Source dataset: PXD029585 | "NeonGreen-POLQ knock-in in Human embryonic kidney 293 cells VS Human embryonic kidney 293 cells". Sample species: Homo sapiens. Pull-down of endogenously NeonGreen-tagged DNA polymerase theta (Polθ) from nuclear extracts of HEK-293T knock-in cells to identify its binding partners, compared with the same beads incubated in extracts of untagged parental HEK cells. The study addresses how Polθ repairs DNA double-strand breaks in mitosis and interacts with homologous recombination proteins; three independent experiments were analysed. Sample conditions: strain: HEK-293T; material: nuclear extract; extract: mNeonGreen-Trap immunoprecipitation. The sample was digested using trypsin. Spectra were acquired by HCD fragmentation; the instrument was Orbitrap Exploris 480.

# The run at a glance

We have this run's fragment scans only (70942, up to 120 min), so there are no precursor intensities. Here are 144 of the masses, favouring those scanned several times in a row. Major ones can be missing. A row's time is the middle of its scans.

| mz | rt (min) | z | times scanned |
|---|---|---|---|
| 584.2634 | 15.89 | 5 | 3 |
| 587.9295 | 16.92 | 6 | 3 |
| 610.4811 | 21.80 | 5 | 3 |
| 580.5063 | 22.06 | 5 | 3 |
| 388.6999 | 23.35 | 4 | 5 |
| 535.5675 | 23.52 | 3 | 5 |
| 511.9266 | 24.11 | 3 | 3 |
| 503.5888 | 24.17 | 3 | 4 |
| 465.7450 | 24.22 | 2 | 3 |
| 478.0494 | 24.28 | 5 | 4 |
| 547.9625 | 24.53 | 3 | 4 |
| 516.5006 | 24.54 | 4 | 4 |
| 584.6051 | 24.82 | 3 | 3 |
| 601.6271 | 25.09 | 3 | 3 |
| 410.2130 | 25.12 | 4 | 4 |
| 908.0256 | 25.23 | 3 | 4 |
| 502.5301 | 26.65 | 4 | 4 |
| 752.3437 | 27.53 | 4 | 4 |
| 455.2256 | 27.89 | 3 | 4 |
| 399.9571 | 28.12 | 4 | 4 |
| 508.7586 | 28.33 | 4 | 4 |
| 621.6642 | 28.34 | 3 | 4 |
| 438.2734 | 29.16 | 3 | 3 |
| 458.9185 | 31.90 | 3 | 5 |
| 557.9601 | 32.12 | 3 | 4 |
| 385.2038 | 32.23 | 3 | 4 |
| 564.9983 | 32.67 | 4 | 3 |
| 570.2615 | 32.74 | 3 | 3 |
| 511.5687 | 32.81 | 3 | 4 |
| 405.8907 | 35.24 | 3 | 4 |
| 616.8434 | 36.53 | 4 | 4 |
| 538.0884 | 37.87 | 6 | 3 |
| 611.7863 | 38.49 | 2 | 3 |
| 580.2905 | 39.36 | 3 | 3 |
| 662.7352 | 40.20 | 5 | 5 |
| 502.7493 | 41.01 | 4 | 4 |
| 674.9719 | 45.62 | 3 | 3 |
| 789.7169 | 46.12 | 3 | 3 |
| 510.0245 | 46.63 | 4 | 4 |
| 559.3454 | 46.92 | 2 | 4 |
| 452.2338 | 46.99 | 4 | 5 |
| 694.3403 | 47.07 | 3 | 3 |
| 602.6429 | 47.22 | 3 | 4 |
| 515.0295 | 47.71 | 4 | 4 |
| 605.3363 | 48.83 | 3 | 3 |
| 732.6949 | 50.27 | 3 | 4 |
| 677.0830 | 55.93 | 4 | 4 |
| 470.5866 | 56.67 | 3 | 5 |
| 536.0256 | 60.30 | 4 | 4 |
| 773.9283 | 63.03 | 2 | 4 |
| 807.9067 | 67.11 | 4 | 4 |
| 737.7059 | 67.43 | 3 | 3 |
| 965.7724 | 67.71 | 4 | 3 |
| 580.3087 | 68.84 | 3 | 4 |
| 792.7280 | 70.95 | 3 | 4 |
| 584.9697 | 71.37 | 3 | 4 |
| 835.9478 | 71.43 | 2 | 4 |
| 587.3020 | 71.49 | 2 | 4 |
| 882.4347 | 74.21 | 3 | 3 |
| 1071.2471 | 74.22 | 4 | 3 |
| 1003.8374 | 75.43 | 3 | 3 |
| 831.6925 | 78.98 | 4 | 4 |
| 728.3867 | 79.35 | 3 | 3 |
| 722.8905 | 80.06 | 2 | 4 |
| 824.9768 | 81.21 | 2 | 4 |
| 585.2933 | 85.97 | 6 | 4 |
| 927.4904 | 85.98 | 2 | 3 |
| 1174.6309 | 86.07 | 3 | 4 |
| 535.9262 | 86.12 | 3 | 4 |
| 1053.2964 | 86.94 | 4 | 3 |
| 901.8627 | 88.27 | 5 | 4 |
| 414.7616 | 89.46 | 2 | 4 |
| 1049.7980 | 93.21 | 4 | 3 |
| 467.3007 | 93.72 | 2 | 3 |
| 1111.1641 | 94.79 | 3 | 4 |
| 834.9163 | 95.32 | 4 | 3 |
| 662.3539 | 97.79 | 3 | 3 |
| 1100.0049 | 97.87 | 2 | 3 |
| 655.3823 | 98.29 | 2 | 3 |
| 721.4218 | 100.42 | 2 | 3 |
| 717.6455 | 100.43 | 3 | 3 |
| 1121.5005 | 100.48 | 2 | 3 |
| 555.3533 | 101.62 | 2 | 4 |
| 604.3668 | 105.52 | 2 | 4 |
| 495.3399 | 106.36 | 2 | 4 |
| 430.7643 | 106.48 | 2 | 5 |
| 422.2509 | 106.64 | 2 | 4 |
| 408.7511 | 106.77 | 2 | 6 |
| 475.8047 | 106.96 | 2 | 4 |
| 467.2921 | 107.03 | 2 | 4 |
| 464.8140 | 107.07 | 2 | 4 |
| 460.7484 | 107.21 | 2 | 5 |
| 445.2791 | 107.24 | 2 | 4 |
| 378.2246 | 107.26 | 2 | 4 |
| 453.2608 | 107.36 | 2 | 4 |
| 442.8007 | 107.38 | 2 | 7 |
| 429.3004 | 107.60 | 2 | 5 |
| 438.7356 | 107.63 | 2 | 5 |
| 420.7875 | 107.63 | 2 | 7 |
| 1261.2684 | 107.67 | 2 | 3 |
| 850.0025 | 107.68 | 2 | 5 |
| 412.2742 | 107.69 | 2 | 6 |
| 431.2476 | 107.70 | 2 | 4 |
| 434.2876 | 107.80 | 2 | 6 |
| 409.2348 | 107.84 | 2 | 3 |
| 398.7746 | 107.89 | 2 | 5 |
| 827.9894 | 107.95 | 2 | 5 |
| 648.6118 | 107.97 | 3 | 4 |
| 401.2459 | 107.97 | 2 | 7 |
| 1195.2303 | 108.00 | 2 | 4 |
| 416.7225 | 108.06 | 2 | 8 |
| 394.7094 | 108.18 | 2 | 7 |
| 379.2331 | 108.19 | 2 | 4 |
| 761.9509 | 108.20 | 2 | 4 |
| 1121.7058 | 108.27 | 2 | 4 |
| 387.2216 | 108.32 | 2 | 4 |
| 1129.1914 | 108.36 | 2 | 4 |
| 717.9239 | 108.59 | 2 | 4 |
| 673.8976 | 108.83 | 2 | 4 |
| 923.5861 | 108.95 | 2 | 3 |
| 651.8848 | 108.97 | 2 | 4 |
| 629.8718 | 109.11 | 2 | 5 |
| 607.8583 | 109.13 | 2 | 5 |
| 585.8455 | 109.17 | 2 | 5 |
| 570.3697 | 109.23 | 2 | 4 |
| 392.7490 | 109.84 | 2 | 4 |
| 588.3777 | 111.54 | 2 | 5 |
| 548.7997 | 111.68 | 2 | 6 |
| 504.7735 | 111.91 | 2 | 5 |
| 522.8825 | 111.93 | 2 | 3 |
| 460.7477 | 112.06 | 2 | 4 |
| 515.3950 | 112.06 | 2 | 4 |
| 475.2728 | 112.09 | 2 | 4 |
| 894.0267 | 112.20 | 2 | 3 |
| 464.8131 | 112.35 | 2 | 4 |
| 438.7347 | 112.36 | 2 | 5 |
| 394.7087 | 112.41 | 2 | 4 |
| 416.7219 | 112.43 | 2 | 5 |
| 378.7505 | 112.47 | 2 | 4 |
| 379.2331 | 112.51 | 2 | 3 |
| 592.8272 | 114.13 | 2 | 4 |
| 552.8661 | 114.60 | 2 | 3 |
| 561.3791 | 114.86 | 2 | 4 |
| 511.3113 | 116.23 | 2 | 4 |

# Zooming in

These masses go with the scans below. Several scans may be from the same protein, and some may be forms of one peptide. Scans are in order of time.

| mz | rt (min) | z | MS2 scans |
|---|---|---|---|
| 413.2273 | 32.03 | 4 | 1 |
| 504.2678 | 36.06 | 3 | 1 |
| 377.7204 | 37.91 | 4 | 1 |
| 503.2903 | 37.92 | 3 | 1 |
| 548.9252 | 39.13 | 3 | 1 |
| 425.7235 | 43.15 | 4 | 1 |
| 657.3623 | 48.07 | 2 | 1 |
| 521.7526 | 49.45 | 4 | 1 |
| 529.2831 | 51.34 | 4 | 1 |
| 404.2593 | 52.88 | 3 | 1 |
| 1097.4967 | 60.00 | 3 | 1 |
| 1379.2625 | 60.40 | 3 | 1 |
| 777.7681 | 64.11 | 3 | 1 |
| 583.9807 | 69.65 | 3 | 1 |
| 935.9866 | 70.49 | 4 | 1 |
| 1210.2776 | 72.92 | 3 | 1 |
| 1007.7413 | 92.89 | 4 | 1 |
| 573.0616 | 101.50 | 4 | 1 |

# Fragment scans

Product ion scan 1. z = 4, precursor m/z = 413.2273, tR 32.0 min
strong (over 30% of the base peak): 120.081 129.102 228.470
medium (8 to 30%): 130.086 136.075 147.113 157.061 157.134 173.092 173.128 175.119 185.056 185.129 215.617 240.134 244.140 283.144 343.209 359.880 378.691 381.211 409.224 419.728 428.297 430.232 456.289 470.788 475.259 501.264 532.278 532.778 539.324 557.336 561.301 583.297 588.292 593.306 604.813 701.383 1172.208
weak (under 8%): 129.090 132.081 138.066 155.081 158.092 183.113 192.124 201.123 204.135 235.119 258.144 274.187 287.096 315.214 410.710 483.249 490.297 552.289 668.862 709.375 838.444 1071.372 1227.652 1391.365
Peaks accounted for: 147.113 y1 +K, 430.232 y4 +PGE, 215.617 y4^2, 501.264 y5 +A, 588.292 y6 +S, 701.383 y7 +I, 838.444 y8 +H, 419.728 y8^2, 561.301 y11^2 +PSV, 604.813 y12^2 +S, 668.862 y13^2 +K, 185.129 b2 +LA, 475.259 b9^2, 129.102 y1-18, 130.086 y1-17, 258.144 y2-18, 483.249 y5-18, 552.289 y11-18^2, 157.134 a2
Candidate peptides:
* LAEKSPSVHISAPGEK: high

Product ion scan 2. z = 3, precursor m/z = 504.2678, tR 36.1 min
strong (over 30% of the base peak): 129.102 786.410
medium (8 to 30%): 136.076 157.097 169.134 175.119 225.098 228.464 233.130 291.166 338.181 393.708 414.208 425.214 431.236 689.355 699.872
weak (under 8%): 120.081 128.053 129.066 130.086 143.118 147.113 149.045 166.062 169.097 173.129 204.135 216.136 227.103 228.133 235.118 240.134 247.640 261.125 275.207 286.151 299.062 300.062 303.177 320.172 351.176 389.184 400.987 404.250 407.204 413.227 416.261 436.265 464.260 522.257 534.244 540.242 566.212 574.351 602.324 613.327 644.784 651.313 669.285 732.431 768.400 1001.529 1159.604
Peaks accounted for: 147.113 y1 +K, 204.135 y2 +G, 291.166 y3 +S, 404.250 y4 +I, 574.351 y6 +GI, 732.431 y8 +GT, 225.098 b2 +SH, 338.181 b3 +L, 425.214 b4 +S, 651.313 b6 +PE, 129.102 y1-18, 130.086 y1-17, 320.172 b3-18, 407.204 b4-18
Candidate peptides:
* SHLSPEQGTGIISGK: high

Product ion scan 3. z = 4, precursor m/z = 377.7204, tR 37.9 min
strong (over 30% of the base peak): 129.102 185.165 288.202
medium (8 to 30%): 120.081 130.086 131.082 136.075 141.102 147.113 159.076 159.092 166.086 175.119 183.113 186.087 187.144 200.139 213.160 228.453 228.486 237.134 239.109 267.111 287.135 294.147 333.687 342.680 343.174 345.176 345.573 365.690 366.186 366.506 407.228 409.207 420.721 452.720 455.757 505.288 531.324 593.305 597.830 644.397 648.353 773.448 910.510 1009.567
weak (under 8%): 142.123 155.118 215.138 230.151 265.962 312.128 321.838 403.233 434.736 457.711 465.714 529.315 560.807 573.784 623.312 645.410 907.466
Peaks accounted for: 175.119 y1 +R, 288.202 y2 +L, 403.233 y3 +D, 531.324 y4 +K, 644.397 y5 +L, 773.448 y6 +E, 910.510 y7 +H, 455.757 y7^2, 1009.567 y8 +V, 505.288 y8^2, 597.830 y10^2 +GQ, 648.353 y11^2 +T, 213.160 b2 +VL, 560.807 y9-17^2, 185.165 a2, 287.135 internal TGQ
Candidate peptides:
* VLTGQVHELKDLR: high

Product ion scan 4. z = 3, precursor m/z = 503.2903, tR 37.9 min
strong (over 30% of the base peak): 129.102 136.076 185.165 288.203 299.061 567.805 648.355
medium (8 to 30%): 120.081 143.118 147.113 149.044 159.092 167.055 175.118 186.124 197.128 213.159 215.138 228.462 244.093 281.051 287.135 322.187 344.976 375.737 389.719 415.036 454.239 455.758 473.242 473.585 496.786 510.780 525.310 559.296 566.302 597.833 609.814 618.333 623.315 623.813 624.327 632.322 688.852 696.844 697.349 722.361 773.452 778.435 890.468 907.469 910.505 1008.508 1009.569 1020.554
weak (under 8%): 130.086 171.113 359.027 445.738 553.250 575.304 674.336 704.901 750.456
Same neutral mass as scan 3, at another charge and at about the same time. Recurring here: scan 3's y1, y2, y6, y7, y7^2, y8, y10^2 and y11^2.
Peaks accounted for: 175.118 y1 +R, 288.203 y2 +L, 773.452 y6, 910.505 y7 +H, 455.758 y7^2, 1009.569 y8 +V, 597.833 y10^2 +GQ, 648.355 y11^2 +T, 704.901 y12^2 +L, 213.159 b2 +VL, 185.165 a2, 287.135 internal TGQ
Candidate peptides:
* VLTGQVHELKDLR: high

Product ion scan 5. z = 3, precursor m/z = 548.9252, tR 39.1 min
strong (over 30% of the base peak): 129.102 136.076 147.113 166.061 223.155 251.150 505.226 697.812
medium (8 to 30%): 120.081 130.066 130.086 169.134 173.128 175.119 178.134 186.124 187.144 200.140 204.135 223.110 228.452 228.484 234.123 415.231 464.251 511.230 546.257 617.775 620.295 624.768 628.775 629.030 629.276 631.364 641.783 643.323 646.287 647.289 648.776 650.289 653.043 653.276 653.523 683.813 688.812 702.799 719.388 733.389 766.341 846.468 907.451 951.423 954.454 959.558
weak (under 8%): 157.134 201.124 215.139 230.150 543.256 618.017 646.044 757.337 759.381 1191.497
Peaks accounted for: 175.119 y1 +R, 647.289 y12^2, 697.812 y13^2 +T, 766.341 y14^2 +H, 511.230 y14^3, 251.150 b2 +IH, 688.812 y13-18^2, 757.337 y14-18^2, 223.155 a2, 120.081 imm F
Candidate peptides:
* IHTGEKPFACPECGR: fairly high

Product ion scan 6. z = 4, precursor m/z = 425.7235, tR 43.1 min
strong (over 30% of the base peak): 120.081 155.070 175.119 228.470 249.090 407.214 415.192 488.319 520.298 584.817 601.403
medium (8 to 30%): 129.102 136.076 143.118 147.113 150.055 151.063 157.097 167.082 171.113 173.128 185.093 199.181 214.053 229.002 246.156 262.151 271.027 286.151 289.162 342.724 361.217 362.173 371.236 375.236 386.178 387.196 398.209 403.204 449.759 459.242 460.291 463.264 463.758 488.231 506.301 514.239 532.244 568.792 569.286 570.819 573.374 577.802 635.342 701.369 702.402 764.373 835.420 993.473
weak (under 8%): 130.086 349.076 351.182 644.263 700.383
Peaks accounted for: 175.119 y1 +R, 289.162 y2 +N, 403.204 y3 +N, 532.244 y4 +E, 286.151 b2 +RE, 415.192 b3 +E, 407.214 b6^2 +LER, 463.758 b7^2 +I, 520.298 b8^2 +L, 584.817 b9^2 +E, 386.178 y3-17, 514.239 y4-18, 644.263 y5-17, 577.802 y9-18^2, 398.209 b6-18^2, 387.196 a3
Candidate peptides:
* REELERILEENNR: high

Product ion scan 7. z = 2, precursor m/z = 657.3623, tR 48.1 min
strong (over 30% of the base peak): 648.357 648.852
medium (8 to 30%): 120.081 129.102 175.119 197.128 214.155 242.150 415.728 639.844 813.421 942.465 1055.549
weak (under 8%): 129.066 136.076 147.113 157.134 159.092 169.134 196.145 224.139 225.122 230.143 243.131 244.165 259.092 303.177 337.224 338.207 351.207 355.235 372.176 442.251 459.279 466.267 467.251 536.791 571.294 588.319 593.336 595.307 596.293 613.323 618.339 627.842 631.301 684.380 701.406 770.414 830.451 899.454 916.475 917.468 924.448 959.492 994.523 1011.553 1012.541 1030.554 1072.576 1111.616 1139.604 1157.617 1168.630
Peaks accounted for: 175.119 y1 +R, 303.177 y2 +Q, 459.279 y3 +R, 588.319 y4 +E, 701.406 y5 +L, 351.207 y5^2, 830.451 y6 +E, 415.728 y6^2, 959.492 y7 +E, 1072.576 y8 +L, 536.791 y8^2, 593.336 y9^2 +L, 242.150 b2 +QL, 355.235 b3 +L, 613.323 b5 +EE, 1011.553 b8 +LER, 1139.604 b9 +Q, 442.251 y3-17, 571.294 y4-17, 684.380 y5-17, 813.421 y6-17, 942.465 y7-17, 1055.549 y8-17, 1168.630 y9-17, 224.139 b2-18, 225.122 b2-17, 337.224 b3-18, 338.207 b3-17, 466.267 b4-18, 467.251 b4-17, 595.307 b5-18, 596.293 b5-17, 994.523 b8-17, 214.155 a2, 1111.616 a9, 648.357 p-18^2, 648.852 p-17^2, 259.092 internal EE, 372.176 internal LEE
Candidate peptides:
* QLLEELERQR: high

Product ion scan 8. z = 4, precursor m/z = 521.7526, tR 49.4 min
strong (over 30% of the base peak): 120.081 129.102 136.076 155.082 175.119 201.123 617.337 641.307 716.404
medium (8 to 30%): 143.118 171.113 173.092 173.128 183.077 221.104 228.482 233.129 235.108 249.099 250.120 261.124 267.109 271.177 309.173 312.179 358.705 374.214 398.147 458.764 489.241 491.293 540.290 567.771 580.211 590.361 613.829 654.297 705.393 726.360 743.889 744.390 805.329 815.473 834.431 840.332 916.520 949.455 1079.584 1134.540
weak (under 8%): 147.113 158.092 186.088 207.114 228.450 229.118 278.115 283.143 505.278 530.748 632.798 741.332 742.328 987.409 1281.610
Peaks accounted for: 175.119 y1 +R, 374.214 y3 +QA, 489.241 y4 +D, 617.337 y5 +K, 309.173 y5^2, 716.404 y6 +V, 358.705 y6^2, 815.473 y7 +V, 916.520 y8 +T, 458.764 y8^2, 1079.584 y9 +Y, 540.290 y9^2, 613.829 y10^2 +F, 743.889 y12^2 +PY, 158.092 y1-17, 183.077 b2-18, 840.332 b7-18, 987.409 b8-18, 173.092 a2, 173.128 internal TV-28, 201.123 internal TV, 233.129 internal PY-28, 249.099 internal EH-18, 261.124 internal PY, 267.109 internal EH, 398.147 internal MEH, 120.081 imm F, 136.076 imm Y, 744.390 y12^2+i
Candidate peptides:
* EAMEHPYFYTVVKDQAR: high

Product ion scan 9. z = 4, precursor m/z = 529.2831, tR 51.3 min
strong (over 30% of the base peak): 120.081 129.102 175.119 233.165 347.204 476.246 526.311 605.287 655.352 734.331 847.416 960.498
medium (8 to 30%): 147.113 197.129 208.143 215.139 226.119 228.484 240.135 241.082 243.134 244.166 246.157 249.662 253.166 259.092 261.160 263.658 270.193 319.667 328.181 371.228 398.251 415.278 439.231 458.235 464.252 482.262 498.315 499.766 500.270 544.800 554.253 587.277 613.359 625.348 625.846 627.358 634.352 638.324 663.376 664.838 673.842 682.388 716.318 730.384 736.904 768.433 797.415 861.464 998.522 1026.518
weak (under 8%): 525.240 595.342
Peaks accounted for: 175.119 y1 +R, 246.157 y2 +A, 347.204 y3 +T, 476.246 y4 +E, 605.287 y5 +E, 734.331 y6 +E, 847.416 y7 +I, 960.498 y8 +L, 544.800 y9^2 +K, 673.842 y11^2 +EE, 730.384 y12^2 +I, 270.193 b2 +IR, 398.251 b3 +Q, 526.311 b4 +Q, 263.658 b4^2, 655.352 b5 +E, 328.181 b5^2, 768.433 b6 +I, 1026.518 b8 +EE, 634.352 b10^2 +KL, 458.235 y4-18, 587.277 y5-18, 716.318 y6-18, 664.838 y11-18^2, 253.166 b2-17, 638.324 b5-17, 319.667 b5-17^2, 625.348 b10-18^2, 625.846 b10-17^2, 682.388 b11-17^2, 498.315 a4, 627.358 a5, 998.522 a8, 215.139 internal EI-28, 241.082 internal EE-18, 243.134 internal EI, 259.092 internal EE, 371.228 internal EKL, 500.270 internal IEEK
Candidate peptides:
* IRQQEIEEKLIEEETAR: high

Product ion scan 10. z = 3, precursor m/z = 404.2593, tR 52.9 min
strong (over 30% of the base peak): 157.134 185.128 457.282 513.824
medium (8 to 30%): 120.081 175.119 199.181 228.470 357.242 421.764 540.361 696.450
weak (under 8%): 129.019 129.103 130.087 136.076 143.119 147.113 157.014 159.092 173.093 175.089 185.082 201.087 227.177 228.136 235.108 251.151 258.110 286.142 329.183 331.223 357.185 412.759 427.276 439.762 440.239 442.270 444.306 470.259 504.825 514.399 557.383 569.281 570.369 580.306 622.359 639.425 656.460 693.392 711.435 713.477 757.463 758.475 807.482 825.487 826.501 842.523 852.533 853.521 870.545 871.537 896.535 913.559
Peaks accounted for: 175.119 y1 +R, 331.223 y2 +R, 444.306 y3 +L, 557.383 y4 +I, 656.460 y5 +V, 713.477 y6 +G, 357.242 y6^2, 842.523 y7 +E, 421.764 y7^2, 913.559 y8 +A, 457.282 y8^2, 513.824 y9^2 +L, 570.369 y10^2 +L, 185.128 b2 +AL, 427.276 y3-17, 540.361 y4-17, 639.425 y5-17, 696.450 y6-17, 825.487 y7-17, 412.759 y7-18^2, 896.535 y8-17, 157.134 a2, 173.093 internal AE-28, 199.181 internal LL-28, 201.087 internal AE, 227.177 internal LL, 258.110 internal AEG, 286.142 internal EGV
Candidate peptides:
* ALLAEGVILRR: high

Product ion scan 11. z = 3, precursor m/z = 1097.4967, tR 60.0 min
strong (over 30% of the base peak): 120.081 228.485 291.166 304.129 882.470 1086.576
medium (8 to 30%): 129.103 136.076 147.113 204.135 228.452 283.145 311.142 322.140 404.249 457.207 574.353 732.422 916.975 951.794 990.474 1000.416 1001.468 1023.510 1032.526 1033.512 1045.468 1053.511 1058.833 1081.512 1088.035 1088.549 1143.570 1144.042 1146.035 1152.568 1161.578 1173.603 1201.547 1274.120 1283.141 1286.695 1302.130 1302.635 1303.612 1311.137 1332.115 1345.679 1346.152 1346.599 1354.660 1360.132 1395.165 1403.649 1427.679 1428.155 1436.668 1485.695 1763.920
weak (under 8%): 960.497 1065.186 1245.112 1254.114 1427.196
Against scan 2, this peptide measures about 1779.69 Da heavier. Shared peaks include scan 2's y1, y2, y3, y4, y6 and y8.
Peaks accounted for: 147.113 y1 +K, 204.135 y2 +G, 291.166 y3 +S, 404.249 y4 +I, 574.353 y6 +GI, 732.422 y8 +GT, 1086.576 y11 +PEQ, 1173.603 y12 +S, 1286.695 y13 +L, 1763.920 y17, 882.470 y17^2, 1081.512 y21^2, 1146.035 y22^2 +E, 1360.132 y26^2, 1403.649 y27^2 +S, 322.140 b3 +SSF, 1000.416 b9, 129.103 y1-18, 916.975 y18-98^2, 960.497 y19-98^2, 1032.526 y21-98^2, 1201.547 y23-17^2, 1254.114 y24-98^2, 1311.137 y26-98^2, 1354.660 y27-98^2, 304.129 b3-18, 120.081 imm F, 136.076 imm Y
Candidate peptides:
* SSFYSGGWQEGSSS[+79.9663]PRSHLSPEQGTGIISGK: high

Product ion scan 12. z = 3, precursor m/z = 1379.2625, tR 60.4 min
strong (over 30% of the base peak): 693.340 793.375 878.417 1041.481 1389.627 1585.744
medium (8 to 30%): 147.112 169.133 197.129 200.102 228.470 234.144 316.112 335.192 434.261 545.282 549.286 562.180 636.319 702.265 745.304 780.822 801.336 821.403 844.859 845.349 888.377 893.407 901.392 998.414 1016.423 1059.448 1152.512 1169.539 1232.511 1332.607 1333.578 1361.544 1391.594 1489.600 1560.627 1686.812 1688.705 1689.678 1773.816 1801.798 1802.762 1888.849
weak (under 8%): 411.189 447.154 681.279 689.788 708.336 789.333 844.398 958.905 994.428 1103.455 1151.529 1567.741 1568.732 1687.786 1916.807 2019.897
Peaks accounted for: 147.112 y1 +K, 234.144 y2 +S, 335.192 y3 +T, 434.261 y4 +V, 549.286 y5 +D, 636.319 y6 +S, 693.340 y7 +G, 821.403 y8 +Q, 878.417 y9 +G, 1041.481 y10 +Y, 1169.539 y11 +Q, 1332.607 y12 +Y, 1389.627 y13 +G, 1585.744 y15 +PV, 793.375 y15^2, 1686.812 y16 +T, 1773.816 y17 +S, 1888.849 y18 +D, 2019.897 y19 +M, 702.265 b7, 801.336 b8 +V, 888.377 b9 +S, 1016.423 b10 +Q, 1103.455 b11 +S, 1232.511 b12 +E, 1361.544 b13 +E, 681.279 b13^2, 1489.600 b14 +Q, 745.304 b14^2, 1560.627 b15 +A, 780.822 b15^2, 1688.705 b16 +Q, 844.859 b16^2, 1801.798 b17 +I, 901.392 b17^2, 1916.807 b18 +D, 958.905 b18^2, 994.428 b19^2 +A, 1151.529 y11-18, 1152.512 y11-17, 1567.741 y15-18, 1568.732 y15-17, 998.414 b10-18, 169.133 internal PV-28, 197.129 internal PV, 200.102 internal QA, 316.112 internal DAE, 447.154 internal DAEM, 708.336 internal PVGYQY
Candidate peptides:
* TSDSSSHVSQSEEQAQIDAEMDSTPVGYQYGQGSDVTSK: high

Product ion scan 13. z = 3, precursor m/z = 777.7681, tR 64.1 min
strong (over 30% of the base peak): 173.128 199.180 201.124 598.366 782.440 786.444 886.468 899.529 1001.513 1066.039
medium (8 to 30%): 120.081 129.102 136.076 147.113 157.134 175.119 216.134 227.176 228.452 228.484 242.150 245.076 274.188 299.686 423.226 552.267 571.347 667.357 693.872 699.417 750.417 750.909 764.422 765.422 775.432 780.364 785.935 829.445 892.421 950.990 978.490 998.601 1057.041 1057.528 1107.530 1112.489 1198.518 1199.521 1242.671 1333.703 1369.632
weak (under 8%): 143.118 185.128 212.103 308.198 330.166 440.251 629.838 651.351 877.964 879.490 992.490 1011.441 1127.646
Peaks accounted for: 175.119 y1 +R, 598.366 y6, 299.686 y6^2, 699.417 y7 +T, 786.444 y8 +S, 899.529 y9 +I, 998.601 y10 +V, 1127.646 y11 +E, 1242.671 y12 +D, 775.432 y15^2 +PPI, 227.176 b2 +LL, 571.347 b5 +SKE, 782.440 b7 +PN, 879.490 b8 +P, 440.251 b8^2, 1333.703 b12, 667.357 b12^2, 764.422 b7-18, 765.422 b7-17, 199.180 a2, 308.198 internal PPI, 423.226 internal PPID, 552.267 internal PPIDE
Candidate peptides:
* LLSKEPNPPIDEVISTPGVVAR: high

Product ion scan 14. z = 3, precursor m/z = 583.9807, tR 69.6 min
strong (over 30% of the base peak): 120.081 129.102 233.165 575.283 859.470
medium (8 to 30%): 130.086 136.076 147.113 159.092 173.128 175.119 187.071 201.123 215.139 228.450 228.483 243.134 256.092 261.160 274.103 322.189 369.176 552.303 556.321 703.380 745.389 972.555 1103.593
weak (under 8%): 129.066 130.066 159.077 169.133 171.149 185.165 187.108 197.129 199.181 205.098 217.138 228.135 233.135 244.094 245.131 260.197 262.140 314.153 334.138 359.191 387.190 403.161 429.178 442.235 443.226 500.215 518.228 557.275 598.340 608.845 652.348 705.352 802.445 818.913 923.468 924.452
Peaks accounted for: 147.113 y1 +K, 262.140 y2 +D, 575.283 y5 +PCI, 703.380 y6 +K, 802.445 y7 +V, 859.470 y8 +G, 972.555 y9 +I, 1103.593 y10 +M, 552.303 y10^2, 608.845 y11^2 +I, 745.389 y14^2 +GES, 261.160 b2 +IF, 129.102 y1-18, 130.086 y1-17, 557.275 y5-18, 233.165 a2, 159.077 internal GE-28, 173.128 internal SI-28, 187.071 internal GE, 201.123 internal SI, 205.098 internal FG, 217.138 internal IM-28, 245.131 internal IM, 256.092 internal GES-18, 274.103 internal GES, 314.153 internal PCI, 334.138 internal FGE, 387.190 internal GESI, 429.178 internal PCID, 120.081 imm F
Candidate peptides:
* IFGESIMIGVKPCIDK: high

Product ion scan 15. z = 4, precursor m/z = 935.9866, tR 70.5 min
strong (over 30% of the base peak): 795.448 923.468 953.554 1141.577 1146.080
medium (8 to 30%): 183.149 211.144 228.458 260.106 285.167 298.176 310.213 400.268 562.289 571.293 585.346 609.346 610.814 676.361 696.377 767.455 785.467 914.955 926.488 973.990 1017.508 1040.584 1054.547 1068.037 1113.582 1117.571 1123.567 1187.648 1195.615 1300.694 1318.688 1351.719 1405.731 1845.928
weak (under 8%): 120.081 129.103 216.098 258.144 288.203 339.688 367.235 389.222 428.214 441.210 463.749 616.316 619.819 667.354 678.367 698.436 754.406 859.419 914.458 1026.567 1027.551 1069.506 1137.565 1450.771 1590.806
Peaks accounted for: 400.268 y3 +PRK, 585.346 y5 +GQ, 698.436 y6 +I, 785.467 y7 +S, 953.554 y9 +PA, 1040.584 y10 +S, 1187.648 y11 +F, 1318.688 y12 +M, 1405.731 y13 +S, 1590.806 y15 +GQ, 1845.928 y18 +PGT, 923.468 y18^2, 973.990 y19^2 +T, 1017.508 y20^2 +S, 1068.037 y21^2 +T, 1117.571 y22^2 +V, 1146.080 y23^2 +G, 1195.615 y24^2 +V, 285.167 b2 +RQ, 609.346 b5 +PNI, 696.377 b6 +S, 795.448 b7 +V, 926.488 b8 +M, 463.749 b8^2, 1054.547 b9 +Q, 1141.577 b10 +S, 571.293 b10^2, 619.819 b11^2 +P, 1351.719 b12 +L, 676.361 b12^2, 1450.771 b13 +V, 754.406 b14^2 +G, 129.103 y1-18, 767.455 y7-18, 914.458 y18-18^2, 914.955 y18-17^2, 1137.565 y23-17^2, 678.367 b6-18, 339.688 b6-18^2, 389.222 b7-18^2, 1123.567 b10-18, 562.289 b10-18^2, 610.814 b11-18^2, 667.354 b12-18^2, 1113.582 a10, 183.149 internal PL-28, 211.144 internal PL, 216.098 internal QS, 258.144 internal GVT, 260.106 internal MQ, 298.176 internal SPL, 310.213 internal PLV, 367.235 internal PLVG, 441.210 internal PGTGQ, 120.081 imm F
Candidate peptides:
* RQPNISVMQSPLVGVTSTPGTGQSMFSPASIGQPRK: high

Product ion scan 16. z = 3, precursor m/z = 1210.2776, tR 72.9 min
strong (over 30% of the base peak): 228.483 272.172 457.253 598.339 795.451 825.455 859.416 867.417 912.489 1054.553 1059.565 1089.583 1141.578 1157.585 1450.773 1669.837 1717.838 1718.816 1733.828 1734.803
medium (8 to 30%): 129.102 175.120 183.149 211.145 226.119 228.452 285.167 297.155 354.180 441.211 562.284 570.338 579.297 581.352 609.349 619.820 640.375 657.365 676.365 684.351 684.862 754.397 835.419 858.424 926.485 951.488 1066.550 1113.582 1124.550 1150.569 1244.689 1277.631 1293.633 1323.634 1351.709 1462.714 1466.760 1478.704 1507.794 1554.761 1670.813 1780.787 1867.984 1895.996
Compared with scan 15, the neutral mass is about 112.11 Da lighter. The peaks in common include scan 15's b8, b9, b10, b11^2, b12, b12^2, b13 and b14^2. Shifted by that mass, divided by the ion's charge: that scan's y13 to 1293.633 (y12 here), y15 to 1478.704 (y14 here), y18 to 1733.828 (y17 here), y18^2 to 867.417 (y17^2 here).
Peaks accounted for: 175.120 y1 +R, 272.172 y2 +P, 457.253 y4 +GQ, 570.338 y5 +I, 657.365 y6 +S, 825.455 y8 +PA, 912.489 y9 +S, 1059.565 y10 +F, 1293.633 y12 +SM[+15.9949], 1478.704 y14 +GQ, 1733.828 y17 +PGT, 867.417 y17^2, 285.167 b2 +RQ, 609.349 b5 +PNI, 795.451 b7 +SV, 926.485 b8 +M, 1054.553 b9 +Q, 1141.578 b10 +S, 619.820 b11^2 +P, 1351.709 b12 +L, 676.365 b12^2, 1450.773 b13 +V, 1507.794 b14 +G, 754.397 b14^2, 1895.996 b18, 1669.837 y17-64, 835.419 y17-64^2, 858.424 y17-18^2, 1124.550 b10-17, 562.284 b10-18^2, 1670.813 b33-17^2, 581.352 a5, 1113.582 a10, 183.149 internal PL-28, 211.145 internal PL, 226.119 internal QP, 441.211 internal PGTGQ
Candidate peptides:
* RQPNISVMQSPLVGVTSTPGTGQSM[+15.9949]FSPASIGQPR: high

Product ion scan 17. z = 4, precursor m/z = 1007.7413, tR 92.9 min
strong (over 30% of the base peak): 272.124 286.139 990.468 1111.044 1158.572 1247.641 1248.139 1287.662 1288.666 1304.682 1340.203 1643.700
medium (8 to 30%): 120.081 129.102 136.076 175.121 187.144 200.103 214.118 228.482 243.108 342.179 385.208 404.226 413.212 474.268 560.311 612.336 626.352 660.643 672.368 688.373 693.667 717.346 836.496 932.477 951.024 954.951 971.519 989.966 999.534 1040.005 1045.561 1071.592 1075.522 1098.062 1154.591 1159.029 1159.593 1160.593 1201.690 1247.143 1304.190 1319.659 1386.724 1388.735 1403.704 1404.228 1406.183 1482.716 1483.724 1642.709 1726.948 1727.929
Peaks accounted for: 1406.183 y23^2, 129.102 y1-18, 120.081 imm F, 136.076 imm Y
Candidate peptides:
* NGTGINPYCALIEEAYGLDKIEFLQSHENQEIYQK: low

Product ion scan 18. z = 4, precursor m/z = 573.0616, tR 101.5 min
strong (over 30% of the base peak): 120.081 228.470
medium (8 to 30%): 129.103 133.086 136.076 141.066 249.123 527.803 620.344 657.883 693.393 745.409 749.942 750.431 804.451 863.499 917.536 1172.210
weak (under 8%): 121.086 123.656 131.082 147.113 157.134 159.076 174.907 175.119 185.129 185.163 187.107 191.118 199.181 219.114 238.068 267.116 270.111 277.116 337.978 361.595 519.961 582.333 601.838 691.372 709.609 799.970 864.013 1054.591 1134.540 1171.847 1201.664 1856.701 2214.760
Peaks accounted for: 147.113 y1 +K, 620.344 y5, 691.372 y6 +A, 804.451 y7 +L, 917.536 y8 +L, 1054.591 y9 +H, 527.803 y9^2, 1201.664 y10 +F, 657.883 y11^2 +L, 693.393 y12^2 +A, 749.942 y13^2 +I, 863.499 y16^2 +GAV, 159.076 b2 +GT, 129.103 y1-18, 141.066 b2-18, 270.111 b3-18, 131.082 a2, 120.081 imm F, 121.086 imm F+i
Candidate peptides:
* GTEFEGAVIALFHLLATRTDK: high

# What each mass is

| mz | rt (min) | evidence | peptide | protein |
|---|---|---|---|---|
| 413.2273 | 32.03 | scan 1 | LAEKSPSVHISAPGEK | REXO1 |
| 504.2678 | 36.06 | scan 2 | SHLSPEQGTGIISGK | ZBTB8A |
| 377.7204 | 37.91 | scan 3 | VLTGQVHELKDLR | CERS1 |
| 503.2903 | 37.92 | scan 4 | VLTGQVHELKDLR | CERS1 |
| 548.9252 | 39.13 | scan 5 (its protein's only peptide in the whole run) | IHTGEKPFACPECGR | ZNF672 (rests on one peptide) |
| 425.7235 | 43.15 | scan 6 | REELERILEENNR | ARGLU1 |
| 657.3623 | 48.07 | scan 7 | QLLEELERQR | ARGLU1 |
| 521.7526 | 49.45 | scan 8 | EAMEHPYFYTVVKDQAR | CSNK2A1 (or a close relative) |
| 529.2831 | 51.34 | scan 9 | IRQQEIEEKLIEEETAR | ARGLU1 |
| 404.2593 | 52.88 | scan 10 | ALLAEGVILRR | MRPS23 |
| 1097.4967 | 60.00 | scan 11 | SSFYSGGWQEGSSS[+79.9663]PRSHLSPEQGTGIISGK | ZBTB8A |
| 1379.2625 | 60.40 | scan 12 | TSDSSSHVSQSEEQAQIDAEMDSTPVGYQYGQGSDVTSK | ZBTB8A |
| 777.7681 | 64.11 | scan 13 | LLSKEPNPPIDEVISTPGVVAR | KPNA1 |
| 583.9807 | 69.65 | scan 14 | IFGESIMIGVKPCIDK | NUP35 |
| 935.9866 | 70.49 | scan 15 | RQPNISVMQSPLVGVTSTPGTGQSMFSPASIGQPRK | NUP35 |
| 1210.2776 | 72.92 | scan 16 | RQPNISVMQSPLVGVTSTPGTGQSM[+15.9949]FSPASIGQPR | NUP35 |
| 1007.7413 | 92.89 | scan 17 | NGTGINPYCALIEEAYGLDKIEFLQSHENQEIYQK (uncertain) | KPNA1, if the peptide is right |
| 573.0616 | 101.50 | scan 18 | GTEFEGAVIALFHLLATRTDK | SEC61A2 |

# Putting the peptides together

- Scans 2, 11 and 12: 3 peptides of Zinc finger and BTB domain-containing protein 8A (ZBTB8A, Q96BR9). These scans cover residues 148-178 and 233-271 of its 441 residues.
- Scans 6, 7 and 9: 3 peptides of Arginine and glutamate-rich protein 1 (ARGLU1, Q9NWB6). These scans cover residues 116-132, 171-180 and 198-210 of its 273 residues.
- Scans 14, 15 and 16: 3 peptides of Nucleoporin NUP35 (NUP35, Q8NFH5). These scans cover residues 112-147 and 231-246 of its 326 residues.